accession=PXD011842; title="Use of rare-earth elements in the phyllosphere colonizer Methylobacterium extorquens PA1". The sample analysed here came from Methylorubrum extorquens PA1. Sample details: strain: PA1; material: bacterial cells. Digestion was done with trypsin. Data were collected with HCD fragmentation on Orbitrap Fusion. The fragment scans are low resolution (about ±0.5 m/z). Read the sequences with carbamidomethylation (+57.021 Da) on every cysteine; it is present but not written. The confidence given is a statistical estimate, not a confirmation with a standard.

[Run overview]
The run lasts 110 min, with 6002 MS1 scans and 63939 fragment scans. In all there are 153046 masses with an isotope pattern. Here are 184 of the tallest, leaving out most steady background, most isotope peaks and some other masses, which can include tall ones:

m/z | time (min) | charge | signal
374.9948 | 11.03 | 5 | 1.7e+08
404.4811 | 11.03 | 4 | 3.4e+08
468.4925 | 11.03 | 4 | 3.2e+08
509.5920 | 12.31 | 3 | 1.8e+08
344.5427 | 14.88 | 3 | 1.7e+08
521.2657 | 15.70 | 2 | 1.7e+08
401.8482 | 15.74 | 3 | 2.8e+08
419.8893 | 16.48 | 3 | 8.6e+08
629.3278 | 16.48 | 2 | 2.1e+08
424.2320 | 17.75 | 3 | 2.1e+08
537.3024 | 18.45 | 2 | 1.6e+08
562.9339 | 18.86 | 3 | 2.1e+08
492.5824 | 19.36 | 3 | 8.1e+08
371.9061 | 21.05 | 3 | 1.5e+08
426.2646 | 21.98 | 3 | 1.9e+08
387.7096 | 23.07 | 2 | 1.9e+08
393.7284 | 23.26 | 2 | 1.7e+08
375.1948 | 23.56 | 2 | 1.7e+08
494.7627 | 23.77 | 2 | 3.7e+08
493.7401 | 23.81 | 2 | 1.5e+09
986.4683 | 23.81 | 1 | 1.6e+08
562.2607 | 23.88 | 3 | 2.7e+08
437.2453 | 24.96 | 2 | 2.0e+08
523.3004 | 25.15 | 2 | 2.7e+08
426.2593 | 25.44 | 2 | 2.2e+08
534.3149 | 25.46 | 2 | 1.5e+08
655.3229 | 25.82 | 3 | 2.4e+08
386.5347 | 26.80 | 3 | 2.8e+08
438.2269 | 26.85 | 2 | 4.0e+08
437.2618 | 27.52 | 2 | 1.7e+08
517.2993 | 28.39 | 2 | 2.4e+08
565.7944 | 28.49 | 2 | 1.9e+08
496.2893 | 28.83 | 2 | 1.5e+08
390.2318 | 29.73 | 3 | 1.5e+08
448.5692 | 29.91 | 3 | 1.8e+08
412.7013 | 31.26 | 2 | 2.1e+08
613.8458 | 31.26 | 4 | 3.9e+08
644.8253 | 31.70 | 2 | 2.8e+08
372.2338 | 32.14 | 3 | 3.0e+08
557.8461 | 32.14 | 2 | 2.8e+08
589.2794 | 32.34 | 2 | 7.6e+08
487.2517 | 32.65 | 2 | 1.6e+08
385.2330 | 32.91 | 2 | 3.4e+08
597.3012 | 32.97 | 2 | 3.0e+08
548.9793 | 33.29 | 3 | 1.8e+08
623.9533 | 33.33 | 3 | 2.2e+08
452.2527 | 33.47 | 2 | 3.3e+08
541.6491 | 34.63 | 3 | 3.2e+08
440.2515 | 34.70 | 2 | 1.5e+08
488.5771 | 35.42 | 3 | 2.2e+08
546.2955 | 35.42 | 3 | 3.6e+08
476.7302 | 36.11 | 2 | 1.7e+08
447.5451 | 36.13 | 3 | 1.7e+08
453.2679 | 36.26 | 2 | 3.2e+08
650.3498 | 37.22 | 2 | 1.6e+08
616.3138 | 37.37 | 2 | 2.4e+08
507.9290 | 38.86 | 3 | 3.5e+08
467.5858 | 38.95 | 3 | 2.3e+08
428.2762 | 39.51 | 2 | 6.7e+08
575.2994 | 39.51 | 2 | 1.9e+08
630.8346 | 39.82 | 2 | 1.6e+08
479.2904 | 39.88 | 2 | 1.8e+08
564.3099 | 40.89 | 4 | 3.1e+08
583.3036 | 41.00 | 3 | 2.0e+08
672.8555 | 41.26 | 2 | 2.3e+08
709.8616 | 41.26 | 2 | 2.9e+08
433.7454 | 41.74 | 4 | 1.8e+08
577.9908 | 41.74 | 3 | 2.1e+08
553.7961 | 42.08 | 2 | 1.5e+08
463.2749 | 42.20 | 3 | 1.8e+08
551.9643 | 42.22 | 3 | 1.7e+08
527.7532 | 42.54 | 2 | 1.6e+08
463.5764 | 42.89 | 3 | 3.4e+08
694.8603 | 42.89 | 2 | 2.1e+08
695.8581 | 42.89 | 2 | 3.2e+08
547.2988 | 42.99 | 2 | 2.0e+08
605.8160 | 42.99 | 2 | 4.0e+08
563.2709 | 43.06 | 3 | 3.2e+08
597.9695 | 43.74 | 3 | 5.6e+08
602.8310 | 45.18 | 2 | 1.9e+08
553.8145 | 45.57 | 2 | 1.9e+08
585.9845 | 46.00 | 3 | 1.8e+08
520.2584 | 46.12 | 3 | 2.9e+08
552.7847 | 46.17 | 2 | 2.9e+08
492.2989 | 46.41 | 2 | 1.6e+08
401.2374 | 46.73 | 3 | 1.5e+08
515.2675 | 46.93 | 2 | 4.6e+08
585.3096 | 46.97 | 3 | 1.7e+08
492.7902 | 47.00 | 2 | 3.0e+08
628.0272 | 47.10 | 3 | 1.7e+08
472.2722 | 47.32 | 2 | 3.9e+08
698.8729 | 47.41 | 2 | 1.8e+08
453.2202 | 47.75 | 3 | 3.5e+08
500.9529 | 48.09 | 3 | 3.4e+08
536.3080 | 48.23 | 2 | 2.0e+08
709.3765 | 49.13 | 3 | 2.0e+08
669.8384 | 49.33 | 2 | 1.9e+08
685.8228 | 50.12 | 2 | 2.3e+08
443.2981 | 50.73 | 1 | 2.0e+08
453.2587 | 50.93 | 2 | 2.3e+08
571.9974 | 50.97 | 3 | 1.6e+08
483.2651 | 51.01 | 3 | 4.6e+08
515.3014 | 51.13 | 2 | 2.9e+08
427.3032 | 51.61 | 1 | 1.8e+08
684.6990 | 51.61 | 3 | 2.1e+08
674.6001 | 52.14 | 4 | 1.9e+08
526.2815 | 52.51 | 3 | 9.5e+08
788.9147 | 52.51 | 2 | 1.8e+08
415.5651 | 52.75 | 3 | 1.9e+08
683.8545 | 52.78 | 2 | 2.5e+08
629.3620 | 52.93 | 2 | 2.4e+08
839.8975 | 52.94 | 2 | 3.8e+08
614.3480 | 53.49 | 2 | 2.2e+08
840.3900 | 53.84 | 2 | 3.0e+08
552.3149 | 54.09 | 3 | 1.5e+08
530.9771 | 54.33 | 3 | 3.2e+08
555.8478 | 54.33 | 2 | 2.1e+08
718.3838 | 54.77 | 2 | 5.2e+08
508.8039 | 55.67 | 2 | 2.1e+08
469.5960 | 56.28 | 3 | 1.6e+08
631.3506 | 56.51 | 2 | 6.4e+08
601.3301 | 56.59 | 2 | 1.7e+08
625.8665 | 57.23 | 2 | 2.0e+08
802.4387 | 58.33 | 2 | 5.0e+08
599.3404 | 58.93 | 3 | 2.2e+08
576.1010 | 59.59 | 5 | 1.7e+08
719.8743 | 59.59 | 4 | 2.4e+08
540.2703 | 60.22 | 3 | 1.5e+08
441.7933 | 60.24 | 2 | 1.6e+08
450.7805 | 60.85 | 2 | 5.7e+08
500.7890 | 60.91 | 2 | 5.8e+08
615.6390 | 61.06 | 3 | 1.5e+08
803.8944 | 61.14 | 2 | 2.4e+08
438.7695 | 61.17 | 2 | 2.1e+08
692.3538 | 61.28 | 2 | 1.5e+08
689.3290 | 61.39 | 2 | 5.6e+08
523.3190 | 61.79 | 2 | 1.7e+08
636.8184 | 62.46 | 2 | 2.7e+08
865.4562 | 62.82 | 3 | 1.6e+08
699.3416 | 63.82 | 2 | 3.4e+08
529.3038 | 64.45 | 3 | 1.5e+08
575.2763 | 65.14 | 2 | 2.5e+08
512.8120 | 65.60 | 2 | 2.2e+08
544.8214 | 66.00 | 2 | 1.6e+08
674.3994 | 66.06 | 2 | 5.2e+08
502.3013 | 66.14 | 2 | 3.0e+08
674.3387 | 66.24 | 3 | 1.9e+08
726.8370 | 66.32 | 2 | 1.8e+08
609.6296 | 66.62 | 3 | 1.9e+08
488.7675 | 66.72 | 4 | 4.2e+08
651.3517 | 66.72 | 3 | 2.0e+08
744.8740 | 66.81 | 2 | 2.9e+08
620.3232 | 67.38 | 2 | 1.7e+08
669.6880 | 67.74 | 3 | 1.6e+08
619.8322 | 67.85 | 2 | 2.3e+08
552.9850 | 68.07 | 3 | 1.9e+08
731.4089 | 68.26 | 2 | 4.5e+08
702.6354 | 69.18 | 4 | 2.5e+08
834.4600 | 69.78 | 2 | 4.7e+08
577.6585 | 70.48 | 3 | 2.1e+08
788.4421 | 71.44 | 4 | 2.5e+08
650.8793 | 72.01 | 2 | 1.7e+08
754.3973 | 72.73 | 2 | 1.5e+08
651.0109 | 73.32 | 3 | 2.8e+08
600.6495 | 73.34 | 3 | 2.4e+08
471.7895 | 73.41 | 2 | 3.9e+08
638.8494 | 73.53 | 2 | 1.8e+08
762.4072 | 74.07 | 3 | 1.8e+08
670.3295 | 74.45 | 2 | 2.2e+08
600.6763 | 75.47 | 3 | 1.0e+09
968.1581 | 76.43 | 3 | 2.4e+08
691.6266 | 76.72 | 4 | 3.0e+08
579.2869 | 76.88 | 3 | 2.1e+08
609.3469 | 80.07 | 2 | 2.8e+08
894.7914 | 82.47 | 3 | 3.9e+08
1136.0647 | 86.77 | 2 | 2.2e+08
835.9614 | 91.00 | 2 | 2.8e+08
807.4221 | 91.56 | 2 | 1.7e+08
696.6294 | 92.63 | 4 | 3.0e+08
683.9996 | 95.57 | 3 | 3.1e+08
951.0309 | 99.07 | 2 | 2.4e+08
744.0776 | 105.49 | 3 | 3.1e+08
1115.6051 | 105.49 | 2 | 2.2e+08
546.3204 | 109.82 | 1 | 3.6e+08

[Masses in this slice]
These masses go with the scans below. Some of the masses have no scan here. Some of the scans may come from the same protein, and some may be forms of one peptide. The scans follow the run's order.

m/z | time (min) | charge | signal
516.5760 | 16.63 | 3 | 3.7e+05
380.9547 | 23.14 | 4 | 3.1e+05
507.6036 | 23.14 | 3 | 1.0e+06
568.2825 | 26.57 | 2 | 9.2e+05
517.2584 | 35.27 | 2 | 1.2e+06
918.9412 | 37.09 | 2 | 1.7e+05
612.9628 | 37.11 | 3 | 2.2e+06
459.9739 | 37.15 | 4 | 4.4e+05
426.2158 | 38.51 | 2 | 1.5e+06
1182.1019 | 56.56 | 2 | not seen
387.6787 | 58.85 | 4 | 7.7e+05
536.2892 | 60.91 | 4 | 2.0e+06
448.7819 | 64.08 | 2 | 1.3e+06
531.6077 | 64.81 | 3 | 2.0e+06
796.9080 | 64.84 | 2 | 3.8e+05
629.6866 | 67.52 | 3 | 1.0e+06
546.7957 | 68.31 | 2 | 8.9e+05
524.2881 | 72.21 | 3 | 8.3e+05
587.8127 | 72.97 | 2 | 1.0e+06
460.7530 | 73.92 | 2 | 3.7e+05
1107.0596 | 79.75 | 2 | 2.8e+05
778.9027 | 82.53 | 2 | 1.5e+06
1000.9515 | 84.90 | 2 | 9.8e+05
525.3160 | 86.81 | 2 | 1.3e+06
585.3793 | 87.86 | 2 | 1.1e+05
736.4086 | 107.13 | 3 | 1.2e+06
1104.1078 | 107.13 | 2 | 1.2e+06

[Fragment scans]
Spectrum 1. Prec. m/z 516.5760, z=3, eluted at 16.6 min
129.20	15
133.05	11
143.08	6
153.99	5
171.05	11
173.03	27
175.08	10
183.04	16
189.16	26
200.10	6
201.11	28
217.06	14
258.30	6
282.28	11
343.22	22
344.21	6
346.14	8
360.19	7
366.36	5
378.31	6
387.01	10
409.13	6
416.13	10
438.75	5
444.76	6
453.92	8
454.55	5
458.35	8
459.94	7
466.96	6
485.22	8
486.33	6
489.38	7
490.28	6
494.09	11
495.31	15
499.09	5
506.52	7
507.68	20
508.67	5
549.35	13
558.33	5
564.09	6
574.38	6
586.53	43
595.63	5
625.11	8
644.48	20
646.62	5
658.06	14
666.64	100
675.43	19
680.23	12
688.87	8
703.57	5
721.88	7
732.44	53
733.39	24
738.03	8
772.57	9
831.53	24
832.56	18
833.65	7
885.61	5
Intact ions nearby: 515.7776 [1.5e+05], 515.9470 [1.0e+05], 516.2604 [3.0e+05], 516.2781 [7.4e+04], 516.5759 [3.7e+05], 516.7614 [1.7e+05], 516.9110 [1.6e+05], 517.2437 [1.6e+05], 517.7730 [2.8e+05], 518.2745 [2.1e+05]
Identified fragments: {"175.08": "y(1) +R", "343.22": "y(3) +AP", "458.35": "y(4) +D", "644.48": "y(6) +EG", "772.57": "y(7) +K", "387.01": "y(7)^2", "885.61": "y(8) +L", "494.09": "y(9)^2 +T", "586.53": "y(11)^2 +GQ", "666.64": "y(12)^2 +C", "217.06": "b(2) +SE", "416.13": "b(4)-H2O", "189.16": "a(2) or b(3)^2"}
Likeliest peptide: SECGQTLKEGDAPR - almost certain, 99%

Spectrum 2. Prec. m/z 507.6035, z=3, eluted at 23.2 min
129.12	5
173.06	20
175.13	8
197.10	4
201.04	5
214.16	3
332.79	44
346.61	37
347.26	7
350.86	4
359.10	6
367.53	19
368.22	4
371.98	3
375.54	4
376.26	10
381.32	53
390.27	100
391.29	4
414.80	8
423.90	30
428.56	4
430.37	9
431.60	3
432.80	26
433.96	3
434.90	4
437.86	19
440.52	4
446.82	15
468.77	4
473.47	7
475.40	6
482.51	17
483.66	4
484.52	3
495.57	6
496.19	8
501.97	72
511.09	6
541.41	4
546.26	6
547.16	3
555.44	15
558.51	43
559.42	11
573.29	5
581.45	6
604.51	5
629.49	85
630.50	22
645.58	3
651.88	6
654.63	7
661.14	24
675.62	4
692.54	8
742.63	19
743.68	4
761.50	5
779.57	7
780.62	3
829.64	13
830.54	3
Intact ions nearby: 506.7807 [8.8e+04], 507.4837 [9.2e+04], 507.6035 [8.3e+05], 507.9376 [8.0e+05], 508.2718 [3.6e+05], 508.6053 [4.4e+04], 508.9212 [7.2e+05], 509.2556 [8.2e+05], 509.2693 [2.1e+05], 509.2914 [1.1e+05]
Identified fragments: {"430.37": "y(4)", "558.51": "y(6) +GA", "629.49": "y(7) +A", "742.63": "y(8) +I", "371.98": "y(8)^2", "829.64": "y(9) +S", "654.63": "y(13)^2", "440.52": "b(4)", "555.44": "b(5) +D", "692.54": "b(6) +H", "346.61": "b(6)^2", "779.57": "b(7) +S", "390.27": "b(7)^2", "446.82": "b(8)^2 +I", "482.51": "b(9)^2 +A", "511.09": "b(10)^2 +G", "761.50": "b(7)-H2O", "381.32": "b(7)-H2O^2", "437.86": "b(8)-H2O^2", "559.42": "y(6)+i", "630.50": "y(7)+i", "743.68": "y(8)+i", "780.62": "b(7)+i", "830.54": "y(9)+i"}
Likeliest peptide: GRPEDHSIAGAAIAR - almost certain, 99%

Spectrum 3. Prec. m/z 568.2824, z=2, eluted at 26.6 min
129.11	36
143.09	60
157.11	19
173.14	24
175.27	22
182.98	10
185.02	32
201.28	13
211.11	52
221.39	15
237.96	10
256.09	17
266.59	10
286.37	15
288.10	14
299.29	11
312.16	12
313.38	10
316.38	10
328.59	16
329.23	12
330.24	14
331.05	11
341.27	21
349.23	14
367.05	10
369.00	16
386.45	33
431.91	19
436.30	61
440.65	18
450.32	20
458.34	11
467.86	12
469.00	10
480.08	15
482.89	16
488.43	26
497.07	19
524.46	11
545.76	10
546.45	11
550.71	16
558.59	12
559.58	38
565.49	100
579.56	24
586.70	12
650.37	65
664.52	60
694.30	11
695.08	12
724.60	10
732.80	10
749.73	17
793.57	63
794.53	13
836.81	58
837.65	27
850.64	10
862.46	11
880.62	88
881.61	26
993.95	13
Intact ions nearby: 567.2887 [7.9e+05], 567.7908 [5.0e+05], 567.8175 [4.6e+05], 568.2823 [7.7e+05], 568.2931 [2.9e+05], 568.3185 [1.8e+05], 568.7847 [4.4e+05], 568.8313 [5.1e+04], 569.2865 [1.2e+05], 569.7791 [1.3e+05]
Identified fragments: {"175.27": "y(1) +R", "349.23": "y(3) +SS", "436.30": "y(4) +S", "565.49": "y(5) +E", "664.52": "y(6) +V", "793.57": "y(7) +E", "880.62": "y(8) +S", "559.58": "parent-H2O^2", "794.53": "y(7)+i", "881.61": "y(8)+i"}
Likeliest peptide: AALSEVESSSR - almost certain, 99%

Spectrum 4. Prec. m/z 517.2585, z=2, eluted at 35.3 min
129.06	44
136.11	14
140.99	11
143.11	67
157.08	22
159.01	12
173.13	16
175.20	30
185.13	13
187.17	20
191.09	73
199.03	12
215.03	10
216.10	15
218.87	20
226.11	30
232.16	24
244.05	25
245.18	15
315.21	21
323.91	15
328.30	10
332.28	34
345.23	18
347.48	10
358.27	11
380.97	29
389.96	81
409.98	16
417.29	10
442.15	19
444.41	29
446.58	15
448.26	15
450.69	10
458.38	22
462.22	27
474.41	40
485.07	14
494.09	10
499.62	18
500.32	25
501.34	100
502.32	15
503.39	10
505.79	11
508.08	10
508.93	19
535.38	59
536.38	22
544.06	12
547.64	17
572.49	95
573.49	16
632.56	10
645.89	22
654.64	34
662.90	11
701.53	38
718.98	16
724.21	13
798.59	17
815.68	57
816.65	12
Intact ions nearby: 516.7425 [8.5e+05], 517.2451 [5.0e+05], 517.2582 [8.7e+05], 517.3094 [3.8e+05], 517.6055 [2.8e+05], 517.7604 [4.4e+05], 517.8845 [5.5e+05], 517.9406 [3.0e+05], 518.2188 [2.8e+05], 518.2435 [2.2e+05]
Identified fragments: {"175.20": "y(1) +R", "232.16": "y(2) +G", "345.23": "y(3) +L", "444.41": "y(4) +V", "501.34": "y(5) +G", "572.49": "y(6) +A", "701.53": "y(7) +E", "815.68": "y(8) +N", "462.22": "b(4)", "328.30": "y(3)-NH3", "315.21": "b(3)-H2O", "191.09": "a(2)", "502.32": "y(5)+i", "573.49": "y(6)+i", "816.65": "y(8)+i"}
Likeliest peptide: SMNEAGVLGR - almost certain, 99%

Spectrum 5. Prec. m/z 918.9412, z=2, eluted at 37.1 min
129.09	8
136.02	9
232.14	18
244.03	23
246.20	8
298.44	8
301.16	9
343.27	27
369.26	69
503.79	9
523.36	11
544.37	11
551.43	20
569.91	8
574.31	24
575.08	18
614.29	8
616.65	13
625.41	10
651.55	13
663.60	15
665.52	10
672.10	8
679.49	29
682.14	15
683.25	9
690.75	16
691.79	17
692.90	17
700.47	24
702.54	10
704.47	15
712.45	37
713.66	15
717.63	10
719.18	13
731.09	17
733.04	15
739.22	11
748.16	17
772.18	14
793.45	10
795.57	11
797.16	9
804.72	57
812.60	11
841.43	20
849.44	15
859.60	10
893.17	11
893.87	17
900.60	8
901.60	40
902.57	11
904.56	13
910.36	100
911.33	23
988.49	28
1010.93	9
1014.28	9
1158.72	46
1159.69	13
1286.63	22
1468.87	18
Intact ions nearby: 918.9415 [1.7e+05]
Identified fragments: {"232.14": "y(2) +GR", "369.26": "y(3) +H", "702.54": "y(6) +FAD", "901.60": "y(8) +AQ", "988.49": "y(9) +S", "1158.72": "y(11) +GL", "1286.63": "y(12) +Q", "712.45": "y(13)^2 +H", "748.16": "y(14)^2 +A", "804.72": "y(15)^2 +L", "343.27": "b(3) +NDL", "551.43": "b(5) +AH", "679.49": "b(6) +Q", "849.44": "b(8) +GL", "1468.87": "b(14)", "523.36": "a(5)", "651.55": "a(6)", "910.36": "parent-H2O^2", "902.57": "y(8)+i", "1159.69": "y(11)+i"}
Likeliest peptide: NDLAHQGLSAQFADHGR - almost certain, 99%

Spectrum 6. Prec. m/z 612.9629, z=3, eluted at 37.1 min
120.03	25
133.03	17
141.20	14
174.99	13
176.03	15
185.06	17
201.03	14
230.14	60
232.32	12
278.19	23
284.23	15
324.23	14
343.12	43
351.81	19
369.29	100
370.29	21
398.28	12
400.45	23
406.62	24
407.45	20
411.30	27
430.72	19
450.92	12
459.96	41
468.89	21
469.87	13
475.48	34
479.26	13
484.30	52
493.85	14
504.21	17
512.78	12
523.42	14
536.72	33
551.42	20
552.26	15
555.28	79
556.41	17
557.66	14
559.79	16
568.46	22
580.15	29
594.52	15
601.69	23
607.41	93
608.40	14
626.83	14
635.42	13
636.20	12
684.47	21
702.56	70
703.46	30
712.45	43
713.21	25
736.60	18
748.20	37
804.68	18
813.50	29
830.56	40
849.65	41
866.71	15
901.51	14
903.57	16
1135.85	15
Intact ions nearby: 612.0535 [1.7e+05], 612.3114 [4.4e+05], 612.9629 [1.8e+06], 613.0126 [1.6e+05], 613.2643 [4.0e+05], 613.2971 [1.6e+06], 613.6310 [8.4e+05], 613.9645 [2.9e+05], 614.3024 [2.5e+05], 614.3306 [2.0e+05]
The same neutral mass as scan 5, in a different charge state and at about the same time. The peaks in common include scan 5's b(8), y(2), y(3), y(6), y(8), y(13)^2, y(14)^2 and y(15)^2.
Identified fragments: {"232.32": "y(2) +GR", "369.29": "y(3) +H", "484.30": "y(4) +D", "555.28": "y(5) +A", "278.19": "y(5)^2", "702.56": "y(6) +F", "351.81": "y(6)^2", "830.56": "y(7) +Q", "901.51": "y(8) +A", "580.15": "y(11)^2 +GLS", "712.45": "y(13)^2 +HQ", "475.48": "y(13)^3", "748.20": "y(14)^2 +A", "804.68": "y(15)^2 +L", "536.72": "y(15)^3", "230.14": "b(2) +ND", "343.12": "b(3) +L", "736.60": "b(7)", "849.65": "b(8) +L", "468.89": "b(9)^2 +S", "504.21": "b(10)^2 +A", "568.46": "b(11)^2 +Q", "684.47": "y(6)-H2O", "813.50": "y(7)-NH3", "459.96": "b(9)-H2O^2", "551.42": "b(5) or y(10)^2", "607.41": "parent-H2O^3", "120.03": "imm. F", "370.29": "y(3)+i", "556.41": "y(5)+i", "703.46": "y(6)+i"}
Likeliest peptide: NDLAHQGLSAQFADHGR - almost certain, 99%

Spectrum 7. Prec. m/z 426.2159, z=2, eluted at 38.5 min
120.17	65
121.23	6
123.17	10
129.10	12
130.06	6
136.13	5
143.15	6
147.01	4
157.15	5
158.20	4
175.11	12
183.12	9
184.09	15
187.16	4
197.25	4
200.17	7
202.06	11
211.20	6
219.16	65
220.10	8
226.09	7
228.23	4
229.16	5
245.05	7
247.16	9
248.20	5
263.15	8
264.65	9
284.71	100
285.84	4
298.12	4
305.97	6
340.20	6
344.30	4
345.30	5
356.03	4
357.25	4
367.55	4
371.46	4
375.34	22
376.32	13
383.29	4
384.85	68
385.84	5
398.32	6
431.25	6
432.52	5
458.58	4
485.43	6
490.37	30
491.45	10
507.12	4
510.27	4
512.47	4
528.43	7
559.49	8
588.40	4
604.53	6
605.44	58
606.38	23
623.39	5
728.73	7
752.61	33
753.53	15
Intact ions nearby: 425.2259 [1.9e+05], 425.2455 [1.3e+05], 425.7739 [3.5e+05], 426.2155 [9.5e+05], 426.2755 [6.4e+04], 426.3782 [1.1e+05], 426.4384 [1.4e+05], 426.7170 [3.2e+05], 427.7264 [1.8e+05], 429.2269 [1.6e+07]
Identified fragments: {"175.11": "y(1) +R", "375.34": "y(3) +LS", "490.37": "y(4) +D", "605.44": "y(5) +D", "752.61": "y(6) +F", "247.16": "b(2) +VF", "157.15": "y(1)-H2O", "588.40": "y(5)-NH3", "229.16": "b(2)-H2O", "344.30": "b(3)-H2O", "219.16": "a(2)", "120.17": "imm. F", "491.45": "y(4)+i", "606.38": "y(5)+i", "753.53": "y(6)+i"}
Likeliest peptide: VFDDLSR - highly likely, 85%

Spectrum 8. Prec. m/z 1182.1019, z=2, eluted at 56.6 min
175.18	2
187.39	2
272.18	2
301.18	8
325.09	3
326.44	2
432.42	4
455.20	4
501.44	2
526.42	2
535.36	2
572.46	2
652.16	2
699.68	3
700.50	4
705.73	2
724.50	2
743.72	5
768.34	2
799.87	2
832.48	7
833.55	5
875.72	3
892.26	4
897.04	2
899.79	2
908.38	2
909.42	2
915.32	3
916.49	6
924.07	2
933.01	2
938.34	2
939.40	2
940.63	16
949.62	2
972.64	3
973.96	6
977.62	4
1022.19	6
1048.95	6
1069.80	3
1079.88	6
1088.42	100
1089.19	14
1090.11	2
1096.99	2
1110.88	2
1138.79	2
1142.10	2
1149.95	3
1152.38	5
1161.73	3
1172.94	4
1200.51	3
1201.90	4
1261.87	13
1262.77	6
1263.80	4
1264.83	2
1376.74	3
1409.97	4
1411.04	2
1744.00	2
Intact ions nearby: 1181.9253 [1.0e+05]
Identified fragments: -
Likeliest peptide: none found

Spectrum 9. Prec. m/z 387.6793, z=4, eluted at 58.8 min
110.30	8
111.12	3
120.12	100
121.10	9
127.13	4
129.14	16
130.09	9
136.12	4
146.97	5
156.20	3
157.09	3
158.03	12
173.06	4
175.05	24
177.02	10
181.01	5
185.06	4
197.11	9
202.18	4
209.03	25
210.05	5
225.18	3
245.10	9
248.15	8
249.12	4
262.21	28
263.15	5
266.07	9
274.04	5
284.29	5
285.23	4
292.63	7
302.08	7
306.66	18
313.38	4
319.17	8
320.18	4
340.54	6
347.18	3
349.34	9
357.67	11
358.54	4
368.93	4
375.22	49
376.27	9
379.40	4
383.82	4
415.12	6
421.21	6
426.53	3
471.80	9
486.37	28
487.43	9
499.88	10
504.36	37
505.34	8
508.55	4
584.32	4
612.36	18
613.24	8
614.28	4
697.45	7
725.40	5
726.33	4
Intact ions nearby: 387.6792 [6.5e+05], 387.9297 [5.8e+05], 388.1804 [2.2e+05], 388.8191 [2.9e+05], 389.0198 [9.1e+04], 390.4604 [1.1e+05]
Identified fragments: -
Likeliest peptide: not identified

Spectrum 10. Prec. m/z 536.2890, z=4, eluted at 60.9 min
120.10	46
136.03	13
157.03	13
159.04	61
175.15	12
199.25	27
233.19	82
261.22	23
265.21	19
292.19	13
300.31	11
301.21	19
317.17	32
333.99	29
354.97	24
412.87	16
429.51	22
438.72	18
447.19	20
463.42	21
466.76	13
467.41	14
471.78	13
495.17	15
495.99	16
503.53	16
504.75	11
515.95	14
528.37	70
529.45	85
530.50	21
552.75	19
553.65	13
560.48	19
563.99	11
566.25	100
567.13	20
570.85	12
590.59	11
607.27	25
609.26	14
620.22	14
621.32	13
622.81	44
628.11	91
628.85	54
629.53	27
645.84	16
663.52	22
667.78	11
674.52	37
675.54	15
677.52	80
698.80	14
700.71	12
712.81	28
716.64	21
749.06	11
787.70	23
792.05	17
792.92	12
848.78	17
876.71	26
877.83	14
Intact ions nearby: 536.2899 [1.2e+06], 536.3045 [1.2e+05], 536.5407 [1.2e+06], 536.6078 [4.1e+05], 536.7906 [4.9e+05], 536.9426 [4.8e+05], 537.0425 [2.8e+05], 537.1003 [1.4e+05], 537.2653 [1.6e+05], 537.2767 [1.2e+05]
Identified fragments: {"175.15": "y(1) +R", "317.17": "y(3) +AA", "529.45": "y(5) +PD", "333.99": "y(6)^2 +H", "876.71": "y(8) +PI", "552.75": "y(10)^2 +NL", "792.05": "y(14)^2", "528.37": "y(14)^3", "848.78": "y(15)^2 +L", "566.25": "y(15)^3", "628.11": "y(16)^3 +W", "677.52": "y(17)^3 +F", "261.22": "b(2) +LF", "447.19": "b(3) +W", "560.48": "b(4) +L", "300.31": "y(3)-NH3", "233.19": "a(2)", "120.10": "imm. F", "159.04": "imm. W", "530.50": "y(5)+i", "877.83": "y(8)+i"}
Likeliest peptide: LFWLADRHNLPIHPDAAR - almost certain, 99%

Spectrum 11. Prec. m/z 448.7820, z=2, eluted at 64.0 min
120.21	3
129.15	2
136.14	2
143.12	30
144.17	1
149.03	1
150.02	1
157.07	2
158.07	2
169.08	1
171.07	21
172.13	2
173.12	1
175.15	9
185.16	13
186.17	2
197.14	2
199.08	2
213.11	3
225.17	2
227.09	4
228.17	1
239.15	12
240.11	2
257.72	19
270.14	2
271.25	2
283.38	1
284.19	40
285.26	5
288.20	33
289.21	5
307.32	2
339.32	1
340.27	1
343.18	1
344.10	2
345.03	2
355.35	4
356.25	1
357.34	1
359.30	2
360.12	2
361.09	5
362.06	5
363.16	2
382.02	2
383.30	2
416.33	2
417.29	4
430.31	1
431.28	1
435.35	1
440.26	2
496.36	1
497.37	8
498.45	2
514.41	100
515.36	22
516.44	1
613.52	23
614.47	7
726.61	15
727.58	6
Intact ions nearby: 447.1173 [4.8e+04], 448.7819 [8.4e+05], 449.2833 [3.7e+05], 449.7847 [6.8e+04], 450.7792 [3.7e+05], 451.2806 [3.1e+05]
Identified fragments: {"175.15": "y(1) +R", "288.20": "y(2) +L", "417.29": "y(3) +E", "514.41": "y(4) +P", "257.72": "y(4)^2", "613.52": "y(5) +V", "726.61": "y(6) +L", "171.07": "b(2) +GL", "284.19": "b(3) +L", "383.30": "b(4) +V", "271.25": "y(2)-NH3", "497.37": "y(4)-NH3", "143.12": "a(2)", "498.45": "y(4)-NH3+i", "515.36": "y(4)+i", "614.47": "y(5)+i", "727.58": "y(6)+i"}
Likeliest peptide: GLLVPELR - almost certain, 99%

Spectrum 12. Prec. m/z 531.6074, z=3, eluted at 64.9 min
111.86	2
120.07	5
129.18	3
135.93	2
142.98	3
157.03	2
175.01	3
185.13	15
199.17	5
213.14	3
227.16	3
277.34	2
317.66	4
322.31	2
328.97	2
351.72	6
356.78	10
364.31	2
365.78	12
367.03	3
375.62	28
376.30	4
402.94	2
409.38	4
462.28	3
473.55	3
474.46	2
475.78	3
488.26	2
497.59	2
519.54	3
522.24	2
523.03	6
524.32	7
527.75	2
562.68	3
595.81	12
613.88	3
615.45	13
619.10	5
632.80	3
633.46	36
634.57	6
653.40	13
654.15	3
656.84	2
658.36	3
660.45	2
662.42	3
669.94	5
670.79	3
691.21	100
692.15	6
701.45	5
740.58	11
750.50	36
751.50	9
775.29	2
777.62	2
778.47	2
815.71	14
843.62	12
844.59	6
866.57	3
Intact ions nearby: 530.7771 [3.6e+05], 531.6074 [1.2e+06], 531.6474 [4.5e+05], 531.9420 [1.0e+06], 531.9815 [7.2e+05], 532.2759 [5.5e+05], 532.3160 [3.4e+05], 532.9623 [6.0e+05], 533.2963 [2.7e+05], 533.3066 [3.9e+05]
Identified fragments: {"409.38": "y(3) +FSR", "653.40": "y(5) +ED", "750.50": "y(6) +P", "375.62": "y(6)^2", "662.42": "y(11)^2", "740.58": "y(12)^2 +R", "633.46": "b(5)", "365.78": "b(6)^2 +P", "843.62": "b(7) +L", "615.45": "b(5)-H2O", "356.78": "b(6)-H2O^2", "634.57": "b(5)+i", "751.50": "y(6)+i", "844.59": "b(7)+i"}
Likeliest peptide: LRFESPLPEDFSR - almost certain, 99%

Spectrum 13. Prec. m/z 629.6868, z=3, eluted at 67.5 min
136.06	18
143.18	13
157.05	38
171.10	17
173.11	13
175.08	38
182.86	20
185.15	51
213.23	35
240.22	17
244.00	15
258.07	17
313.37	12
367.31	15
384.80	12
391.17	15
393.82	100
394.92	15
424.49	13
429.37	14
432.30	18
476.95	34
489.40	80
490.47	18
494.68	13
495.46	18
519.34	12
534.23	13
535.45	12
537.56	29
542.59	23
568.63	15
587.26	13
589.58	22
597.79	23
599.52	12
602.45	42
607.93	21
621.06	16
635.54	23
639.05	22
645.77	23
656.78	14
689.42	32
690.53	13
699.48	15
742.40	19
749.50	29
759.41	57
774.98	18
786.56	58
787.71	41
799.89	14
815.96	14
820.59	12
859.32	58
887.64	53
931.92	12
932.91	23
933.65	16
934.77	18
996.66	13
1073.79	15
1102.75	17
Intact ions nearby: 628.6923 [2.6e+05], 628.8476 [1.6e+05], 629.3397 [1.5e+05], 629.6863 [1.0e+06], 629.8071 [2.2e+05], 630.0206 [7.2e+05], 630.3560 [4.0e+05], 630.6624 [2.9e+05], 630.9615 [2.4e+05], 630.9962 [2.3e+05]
Identified fragments: {"175.08": "y(1) +R", "432.30": "y(4) +AVS", "489.40": "y(5) +G", "602.45": "y(6) +I", "689.42": "y(7) +S", "786.56": "y(8) +P", "393.82": "y(8)^2", "759.41": "y(15)^2", "859.32": "y(17)^2 +SL", "887.64": "y(18)^2 +G", "171.10": "b(2) +IG", "240.22": "b(3)-H2O", "143.18": "a(2)", "490.47": "y(5)+i", "690.53": "y(7)+i"}
Likeliest peptide: IGSLGFRGEALPSIGAVSR - almost certain, 99%

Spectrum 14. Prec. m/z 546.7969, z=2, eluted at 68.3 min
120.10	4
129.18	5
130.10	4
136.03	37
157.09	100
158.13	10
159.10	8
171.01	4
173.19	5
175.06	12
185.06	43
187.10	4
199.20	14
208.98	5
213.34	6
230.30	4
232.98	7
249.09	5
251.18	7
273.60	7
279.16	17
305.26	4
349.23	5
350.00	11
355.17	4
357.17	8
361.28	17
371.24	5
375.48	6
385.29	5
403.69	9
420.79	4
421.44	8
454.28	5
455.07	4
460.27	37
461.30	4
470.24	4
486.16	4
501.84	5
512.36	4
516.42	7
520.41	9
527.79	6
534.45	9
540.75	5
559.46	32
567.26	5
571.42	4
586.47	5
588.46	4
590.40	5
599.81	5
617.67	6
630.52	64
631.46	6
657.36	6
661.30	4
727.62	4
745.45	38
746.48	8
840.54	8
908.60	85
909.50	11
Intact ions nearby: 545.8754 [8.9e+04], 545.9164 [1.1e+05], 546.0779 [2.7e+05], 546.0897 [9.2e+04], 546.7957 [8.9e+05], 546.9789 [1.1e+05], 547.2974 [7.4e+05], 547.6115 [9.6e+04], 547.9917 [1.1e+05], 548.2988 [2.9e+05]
Identified fragments: {"175.06": "y(1) +R", "361.28": "y(2) +W", "460.27": "y(3) +V", "559.46": "y(4) +V", "630.52": "y(5) +A", "745.45": "y(6) +D", "908.60": "y(7) +Y", "185.06": "b(2) +AI", "534.45": "b(5) +YDA", "516.42": "b(5)-H2O", "157.09": "a(2) or y(1)-H2O", "136.03": "imm. Y", "461.30": "y(3)+i", "631.46": "y(5)+i", "746.48": "y(6)+i", "909.50": "y(7)+i"}
Likeliest peptide: AIYDAVVWR - almost certain, 99%

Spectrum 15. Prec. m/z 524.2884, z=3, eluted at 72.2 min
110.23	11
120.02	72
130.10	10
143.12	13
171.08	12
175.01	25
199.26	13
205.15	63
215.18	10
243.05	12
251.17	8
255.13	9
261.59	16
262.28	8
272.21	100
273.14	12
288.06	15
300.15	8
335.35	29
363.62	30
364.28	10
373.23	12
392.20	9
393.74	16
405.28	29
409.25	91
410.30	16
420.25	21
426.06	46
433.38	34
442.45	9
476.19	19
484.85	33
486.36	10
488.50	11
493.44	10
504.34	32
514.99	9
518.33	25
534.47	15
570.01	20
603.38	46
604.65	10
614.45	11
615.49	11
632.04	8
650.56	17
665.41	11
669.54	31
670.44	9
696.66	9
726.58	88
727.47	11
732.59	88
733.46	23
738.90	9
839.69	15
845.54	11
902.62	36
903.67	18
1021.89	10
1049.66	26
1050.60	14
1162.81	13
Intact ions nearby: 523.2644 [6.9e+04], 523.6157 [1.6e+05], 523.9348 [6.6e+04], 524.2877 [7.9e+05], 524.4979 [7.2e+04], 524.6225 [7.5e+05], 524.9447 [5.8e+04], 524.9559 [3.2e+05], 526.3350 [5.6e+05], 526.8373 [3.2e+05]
Identified fragments: {"272.21": "y(2) +PR", "409.25": "y(3) +H", "205.15": "y(3)^2", "669.54": "y(5) +FL", "335.35": "y(5)^2", "726.58": "y(6) +G", "839.69": "y(7) +L", "484.85": "y(8)^2 +E", "534.47": "y(9)^2 +V", "570.01": "y(10)^2 +A", "426.06": "y(11)^3 +H", "433.38": "b(4)", "504.34": "b(5) +A", "603.38": "b(6) +V", "732.59": "b(7) +E", "845.54": "b(8) +L", "902.62": "b(9) +G", "1049.66": "b(10) +F", "1162.81": "b(11) +L", "650.56": "b(12)^2 +H", "486.36": "b(5)-H2O", "420.25": "y(7)^2 or y(11)-H2O^3", "110.23": "imm. H", "120.02": "imm. F", "410.30": "y(3)+i", "670.44": "y(5)+i", "727.47": "y(6)+i", "733.46": "b(7)+i", "903.67": "b(9)+i", "1050.60": "b(10)+i"}
Likeliest peptide: [Gln->pyro-Glu]-QALHAVELGFLHPR - almost certain, 99%

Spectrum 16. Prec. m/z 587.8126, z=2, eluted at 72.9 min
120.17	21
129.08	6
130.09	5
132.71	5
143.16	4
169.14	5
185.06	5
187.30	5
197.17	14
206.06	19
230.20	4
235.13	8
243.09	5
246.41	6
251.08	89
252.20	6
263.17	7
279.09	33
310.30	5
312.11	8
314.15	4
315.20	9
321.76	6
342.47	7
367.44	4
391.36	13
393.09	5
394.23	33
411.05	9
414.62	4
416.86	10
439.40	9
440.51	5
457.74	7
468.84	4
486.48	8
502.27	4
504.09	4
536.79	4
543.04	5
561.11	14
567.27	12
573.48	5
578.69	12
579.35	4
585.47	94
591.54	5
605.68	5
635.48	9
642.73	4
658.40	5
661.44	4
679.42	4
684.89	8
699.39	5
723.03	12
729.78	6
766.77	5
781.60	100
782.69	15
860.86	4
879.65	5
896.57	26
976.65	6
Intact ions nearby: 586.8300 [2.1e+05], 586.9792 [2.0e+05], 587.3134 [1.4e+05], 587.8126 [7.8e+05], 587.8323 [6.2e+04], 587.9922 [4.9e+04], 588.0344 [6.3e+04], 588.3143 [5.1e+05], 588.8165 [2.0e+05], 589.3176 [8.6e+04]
Identified fragments: {"585.47": "y(5)", "781.60": "y(7) +PV", "391.36": "y(7)^2", "896.57": "y(8) +D", "279.09": "b(2) +MF", "394.23": "b(3) +D", "879.65": "y(8)-NH3", "251.08": "a(2)", "578.69": "parent-H2O^2", "120.17": "imm. F", "782.69": "y(7)+i"}
Likeliest peptide: MFDPVPVLEK - highly likely, 90%

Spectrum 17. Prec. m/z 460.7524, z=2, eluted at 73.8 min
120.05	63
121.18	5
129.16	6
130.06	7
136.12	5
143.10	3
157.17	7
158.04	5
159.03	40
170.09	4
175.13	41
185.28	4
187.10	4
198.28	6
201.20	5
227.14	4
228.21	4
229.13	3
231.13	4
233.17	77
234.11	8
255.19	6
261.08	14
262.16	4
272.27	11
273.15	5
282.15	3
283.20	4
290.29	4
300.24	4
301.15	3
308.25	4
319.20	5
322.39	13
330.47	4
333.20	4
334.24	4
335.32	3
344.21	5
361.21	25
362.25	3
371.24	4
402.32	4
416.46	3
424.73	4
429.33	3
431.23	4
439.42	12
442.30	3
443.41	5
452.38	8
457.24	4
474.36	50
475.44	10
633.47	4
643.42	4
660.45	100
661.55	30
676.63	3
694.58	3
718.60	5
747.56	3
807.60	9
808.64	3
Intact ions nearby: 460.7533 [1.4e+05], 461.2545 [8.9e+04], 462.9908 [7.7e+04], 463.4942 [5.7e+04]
Identified fragments: {"175.13": "y(1) +R", "290.29": "y(2) +D", "361.21": "y(3) +A", "474.36": "y(4) +L", "660.45": "y(5) +W", "807.60": "y(6) +F", "261.08": "b(2) +LF", "157.17": "y(1)-H2O", "272.27": "y(2)-H2O", "344.21": "y(3)-NH3", "643.42": "y(5)-NH3", "429.33": "b(3)-H2O", "233.17": "a(2)", "120.05": "imm. F", "159.03": "imm. W", "362.25": "y(3)+i", "475.44": "y(4)+i", "661.55": "y(5)+i", "808.64": "y(6)+i"}
Likeliest peptide: LFWLADR - almost certain, 99%

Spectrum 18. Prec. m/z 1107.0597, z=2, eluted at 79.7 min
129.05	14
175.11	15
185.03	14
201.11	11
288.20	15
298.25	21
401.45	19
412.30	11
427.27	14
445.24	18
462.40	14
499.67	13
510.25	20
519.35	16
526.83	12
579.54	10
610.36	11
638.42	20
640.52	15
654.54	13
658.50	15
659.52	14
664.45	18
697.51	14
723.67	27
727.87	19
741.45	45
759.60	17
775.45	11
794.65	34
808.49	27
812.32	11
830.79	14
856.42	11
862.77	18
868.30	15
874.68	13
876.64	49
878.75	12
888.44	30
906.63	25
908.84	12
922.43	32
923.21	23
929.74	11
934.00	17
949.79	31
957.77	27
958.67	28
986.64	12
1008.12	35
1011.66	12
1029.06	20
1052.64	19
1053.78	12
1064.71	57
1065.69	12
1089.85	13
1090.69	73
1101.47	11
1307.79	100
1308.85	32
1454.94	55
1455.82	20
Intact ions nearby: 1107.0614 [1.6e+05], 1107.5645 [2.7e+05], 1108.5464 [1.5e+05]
Identified fragments: {"175.11": "y(1) +R", "288.20": "y(2) +L", "401.45": "y(3) +L", "640.52": "y(6) +PAA", "697.51": "y(7) +G", "794.65": "y(8) +P", "1307.79": "y(13)", "654.54": "y(13)^2", "1454.94": "y(14) +F", "876.64": "y(17)^2 +PTV", "462.40": "b(5)", "759.60": "b(8) +PTV", "741.45": "b(8)-H2O", "906.63": "b(9) or y(9)-NH3", "1308.85": "y(13)+i", "1455.82": "y(14)+i"}
Likeliest peptide: TESGSPTVFPAESEPGPAALLR - highly likely, 90%

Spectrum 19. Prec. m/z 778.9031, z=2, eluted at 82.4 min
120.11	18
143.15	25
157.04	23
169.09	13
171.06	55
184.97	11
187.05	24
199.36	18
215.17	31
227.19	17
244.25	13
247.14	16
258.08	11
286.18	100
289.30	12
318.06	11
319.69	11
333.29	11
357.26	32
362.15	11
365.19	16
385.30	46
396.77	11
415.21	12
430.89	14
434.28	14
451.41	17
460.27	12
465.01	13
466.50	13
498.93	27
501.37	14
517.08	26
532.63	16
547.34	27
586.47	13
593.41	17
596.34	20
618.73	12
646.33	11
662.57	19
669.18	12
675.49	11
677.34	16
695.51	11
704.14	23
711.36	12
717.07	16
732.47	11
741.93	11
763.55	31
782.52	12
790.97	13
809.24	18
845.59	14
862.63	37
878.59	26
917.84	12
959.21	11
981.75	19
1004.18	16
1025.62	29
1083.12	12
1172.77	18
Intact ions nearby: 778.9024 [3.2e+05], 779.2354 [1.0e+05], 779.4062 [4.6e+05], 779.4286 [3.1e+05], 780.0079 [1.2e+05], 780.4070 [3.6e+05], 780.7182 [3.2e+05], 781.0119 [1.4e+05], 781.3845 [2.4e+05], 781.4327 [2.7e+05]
Identified fragments: {"333.29": "y(3) +GTR", "434.28": "y(4) +T", "547.34": "y(5) +L", "662.57": "y(6) +D", "763.55": "y(7) +T", "862.63": "y(8) +V", "1025.62": "y(9) +Y", "1172.77": "y(10) +F", "171.06": "b(2) +AV", "286.18": "b(3) +D", "385.30": "b(4) +V", "695.51": "b(6) +FY", "677.34": "b(6)-H2O", "143.15": "a(2)", "357.26": "a(4)", "120.11": "imm. F"}
Likeliest peptide: AVDVFYVTDLTGTR - almost certain, 99%

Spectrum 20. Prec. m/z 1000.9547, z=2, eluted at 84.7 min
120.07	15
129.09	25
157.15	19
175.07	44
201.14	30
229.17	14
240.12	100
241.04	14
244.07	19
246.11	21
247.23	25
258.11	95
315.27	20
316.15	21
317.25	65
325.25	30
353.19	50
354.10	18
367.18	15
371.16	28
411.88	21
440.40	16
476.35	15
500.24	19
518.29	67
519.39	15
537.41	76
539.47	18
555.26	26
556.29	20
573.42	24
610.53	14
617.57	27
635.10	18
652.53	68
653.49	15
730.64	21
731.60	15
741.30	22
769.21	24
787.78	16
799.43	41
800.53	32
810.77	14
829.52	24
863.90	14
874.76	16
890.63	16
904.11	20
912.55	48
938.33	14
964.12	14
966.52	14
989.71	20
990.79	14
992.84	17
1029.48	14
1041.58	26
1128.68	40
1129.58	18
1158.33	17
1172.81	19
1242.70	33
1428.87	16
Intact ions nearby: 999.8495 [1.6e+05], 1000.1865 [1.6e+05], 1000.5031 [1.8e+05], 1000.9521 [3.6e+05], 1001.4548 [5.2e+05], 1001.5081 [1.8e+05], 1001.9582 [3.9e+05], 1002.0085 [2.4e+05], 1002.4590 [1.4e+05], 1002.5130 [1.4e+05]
Identified fragments: {"175.07": "y(1) +R", "246.11": "y(2) +A", "317.25": "y(3) +A", "537.41": "y(5) +GY", "652.53": "y(6) +D", "799.43": "y(7) +F", "912.55": "y(8) +L", "1041.58": "y(9) +E", "1128.68": "y(10) +S", "1242.70": "y(11) +N", "1428.87": "y(12) +W", "258.11": "b(2) +EQ", "371.16": "b(3) +L", "573.42": "b(5) +SD", "157.15": "y(1)-H2O", "229.17": "y(2)-NH3", "240.12": "b(2)-H2O", "353.19": "b(3)-H2O", "440.40": "b(4)-H2O", "555.26": "b(5)-H2O", "741.30": "b(6)-H2O", "992.84": "parent-NH3^2", "120.07": "imm. F", "653.49": "y(6)+i", "1129.58": "y(10)+i"}
Likeliest peptide: EQLSDWNSELFDGYAAR - almost certain, 99%

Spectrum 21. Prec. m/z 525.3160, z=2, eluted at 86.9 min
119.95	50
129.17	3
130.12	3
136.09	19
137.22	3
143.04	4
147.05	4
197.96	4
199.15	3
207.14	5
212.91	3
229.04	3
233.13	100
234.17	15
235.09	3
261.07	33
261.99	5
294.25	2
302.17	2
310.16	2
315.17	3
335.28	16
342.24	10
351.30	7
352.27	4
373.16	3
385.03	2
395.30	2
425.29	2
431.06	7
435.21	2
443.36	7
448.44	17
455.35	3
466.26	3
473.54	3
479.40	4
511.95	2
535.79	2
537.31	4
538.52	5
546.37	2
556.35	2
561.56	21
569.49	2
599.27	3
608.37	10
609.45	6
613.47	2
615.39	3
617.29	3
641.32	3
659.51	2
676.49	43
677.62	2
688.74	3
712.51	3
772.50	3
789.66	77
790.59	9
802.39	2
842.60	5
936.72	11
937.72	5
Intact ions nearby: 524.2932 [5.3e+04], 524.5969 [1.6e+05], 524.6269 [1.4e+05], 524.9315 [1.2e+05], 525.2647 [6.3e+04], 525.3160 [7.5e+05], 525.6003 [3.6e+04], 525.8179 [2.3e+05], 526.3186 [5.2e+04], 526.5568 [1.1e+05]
Identified fragments: {"335.28": "y(3) +TSK", "448.44": "y(4) +L", "561.56": "y(5) +I", "676.49": "y(6) +D", "789.66": "y(7) +L", "936.72": "y(8) +F", "261.07": "b(2) +LF", "129.17": "y(1)-H2O", "659.51": "y(6)-NH3", "772.50": "y(7)-NH3", "233.13": "a(2)", "119.95": "imm. F", "677.62": "y(6)+i", "790.59": "y(7)+i", "937.72": "y(8)+i"}
Likeliest peptide: LFLDILTSK - almost certain, 99%

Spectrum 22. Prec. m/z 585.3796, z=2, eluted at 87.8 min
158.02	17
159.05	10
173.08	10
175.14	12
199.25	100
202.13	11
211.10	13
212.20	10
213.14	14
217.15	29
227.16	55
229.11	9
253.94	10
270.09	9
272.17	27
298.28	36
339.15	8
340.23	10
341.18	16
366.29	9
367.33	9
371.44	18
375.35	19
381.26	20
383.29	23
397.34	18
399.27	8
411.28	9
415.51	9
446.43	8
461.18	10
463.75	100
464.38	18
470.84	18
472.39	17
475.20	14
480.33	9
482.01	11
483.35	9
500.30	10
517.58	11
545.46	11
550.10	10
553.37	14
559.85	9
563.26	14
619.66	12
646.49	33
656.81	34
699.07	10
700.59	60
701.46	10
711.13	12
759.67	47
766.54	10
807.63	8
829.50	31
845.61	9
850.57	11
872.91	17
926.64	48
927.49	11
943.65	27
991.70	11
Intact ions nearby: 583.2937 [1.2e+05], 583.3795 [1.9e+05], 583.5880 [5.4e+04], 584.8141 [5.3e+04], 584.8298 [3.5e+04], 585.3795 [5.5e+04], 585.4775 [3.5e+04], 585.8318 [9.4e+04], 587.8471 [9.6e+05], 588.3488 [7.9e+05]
Identified fragments: {"375.35": "y(3) +DIK", "446.43": "y(4) +A", "545.46": "y(5) +V", "646.49": "y(6) +T", "759.67": "y(7) +L", "943.65": "y(9) +AI", "472.39": "y(9)^2", "227.16": "b(2) +LL", "298.28": "b(3) +A", "411.28": "b(4) +I", "926.64": "y(9)-NH3", "199.25": "a(2)", "927.49": "y(9)-NH3+i"}
Likeliest peptide: LLAILTVADIK - almost certain, 99%

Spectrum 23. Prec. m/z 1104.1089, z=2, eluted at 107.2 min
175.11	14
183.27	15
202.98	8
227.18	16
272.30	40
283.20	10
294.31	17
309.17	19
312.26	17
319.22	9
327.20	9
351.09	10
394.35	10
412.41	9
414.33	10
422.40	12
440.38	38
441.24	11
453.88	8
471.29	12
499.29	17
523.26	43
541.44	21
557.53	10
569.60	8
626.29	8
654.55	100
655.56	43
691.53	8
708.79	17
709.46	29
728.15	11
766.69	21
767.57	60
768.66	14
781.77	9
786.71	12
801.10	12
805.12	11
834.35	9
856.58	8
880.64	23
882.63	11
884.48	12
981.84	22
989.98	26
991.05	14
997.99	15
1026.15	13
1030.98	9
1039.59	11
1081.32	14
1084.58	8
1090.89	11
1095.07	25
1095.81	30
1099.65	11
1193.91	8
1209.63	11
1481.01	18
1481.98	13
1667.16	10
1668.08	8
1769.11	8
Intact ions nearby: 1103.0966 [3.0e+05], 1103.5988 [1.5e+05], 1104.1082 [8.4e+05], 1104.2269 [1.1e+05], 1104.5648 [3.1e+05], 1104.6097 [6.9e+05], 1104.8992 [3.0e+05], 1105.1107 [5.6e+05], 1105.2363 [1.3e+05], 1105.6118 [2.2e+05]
Identified fragments: {"175.11": "y(1) +R", "272.30": "y(2) +P", "557.53": "y(5) +ATL", "654.55": "y(6) +P", "767.57": "y(7) +L", "880.64": "y(8) +I", "981.84": "y(9) +T", "1193.91": "y(11) +VL", "1481.01": "y(14) +GDD", "1667.16": "y(15) +W", "834.35": "y(15)^2", "327.20": "b(4)", "440.38": "b(5) +I", "541.44": "b(6) +T", "422.40": "b(5)-H2O", "709.46": "b(7)-H2O", "412.41": "a(5)", "1095.07": "parent-H2O^2", "441.24": "b(5)+i", "655.56": "y(6)+i", "768.66": "y(7)+i", "1481.98": "y(14)+i", "1668.08": "y(15)+i"}
Likeliest peptide: AGTPITWGDDVLTILPATLPR - almost certain, 99%

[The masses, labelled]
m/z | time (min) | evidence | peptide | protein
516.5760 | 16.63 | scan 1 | SECGQTLKEGDAPR | Magnesium transport protein CorA (A0AAX3WHN1)
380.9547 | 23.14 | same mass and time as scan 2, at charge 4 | GRPEDHSIAGAAIAR | glnD
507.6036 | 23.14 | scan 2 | GRPEDHSIAGAAIAR | glnD
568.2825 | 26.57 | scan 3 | AALSEVESSSR | Magnesium transport protein CorA (A0AAX3WHN1)
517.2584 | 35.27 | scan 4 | SMNEAGVLGR | glnD
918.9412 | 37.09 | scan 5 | NDLAHQGLSAQFADHGR | rluD
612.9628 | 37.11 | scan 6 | NDLAHQGLSAQFADHGR | rluD
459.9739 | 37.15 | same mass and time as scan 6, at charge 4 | NDLAHQGLSAQFADHGR | rluD
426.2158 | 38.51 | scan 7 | VFDDLSR | rluD
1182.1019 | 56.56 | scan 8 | unassigned | -
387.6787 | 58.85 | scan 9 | unassigned | -
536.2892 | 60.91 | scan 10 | LFWLADRHNLPIHPDAAR | glnD
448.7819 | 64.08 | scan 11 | GLLVPELR | glnD
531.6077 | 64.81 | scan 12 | LRFESPLPEDFSR | rluD
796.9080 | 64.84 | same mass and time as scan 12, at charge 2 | LRFESPLPEDFSR | rluD
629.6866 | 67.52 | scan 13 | IGSLGFRGEALPSIGAVSR | mutL
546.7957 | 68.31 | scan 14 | AIYDAVVWR | glnD
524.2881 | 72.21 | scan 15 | [Gln->pyro-Glu]-QALHAVELGFLHPR | rluD
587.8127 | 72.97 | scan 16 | MFDPVPVLEK | glnD
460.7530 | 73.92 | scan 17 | LFWLADR | glnD
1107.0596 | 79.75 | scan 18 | TESGSPTVFPAESEPGPAALLR | mutL
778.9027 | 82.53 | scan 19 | AVDVFYVTDLTGTR | glnD
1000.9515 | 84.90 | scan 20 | EQLSDWNSELFDGYAAR | glnD
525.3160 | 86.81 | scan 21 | LFLDILTSK | glnD
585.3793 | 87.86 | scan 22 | LLAILTVADIK | glnD
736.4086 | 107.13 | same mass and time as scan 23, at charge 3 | AGTPITWGDDVLTILPATLPR | cobI
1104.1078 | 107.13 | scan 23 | AGTPITWGDDVLTILPATLPR | cobI

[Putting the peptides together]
- Scans 1 and 3: 2 peptides of Magnesium transport protein CorA (KEC54_27280, A0AAX3WHN1, Methylorubrum extorquens). These scans cover residues 54-64 and 220-233 of its 334 residues.
- Scans 2, 4, 10, 11, 14, 16, 17, 19, 20, 21 and 22: 11 peptides of Bifunctional uridylyltransferase/uridylyl-removing enzyme (glnD, B7L040, Methylorubrum extorquens). These scans cover residues 1-10, 27-34, 71-79, 398-415, 437-445, 454-463, 536-550, 606-616, 664-680 and 873-886 of its 928 residues.
- Scans 5, 6, 7, 12 and 15: 4 peptides of Pseudouridine synthase (rluD, A0A2N9AWN0, Methylorubrum extorquens). These scans cover residues 42-48, 170-186, 307-320 and 325-337 of its 343 residues.
- Scans 13 and 18: 2 peptides of DNA mismatch repair protein MutL (mutL, A0AAX3WCT2, Methylorubrum extorquens). These scans cover residues 100-118 and 200-221 of its 662 residues.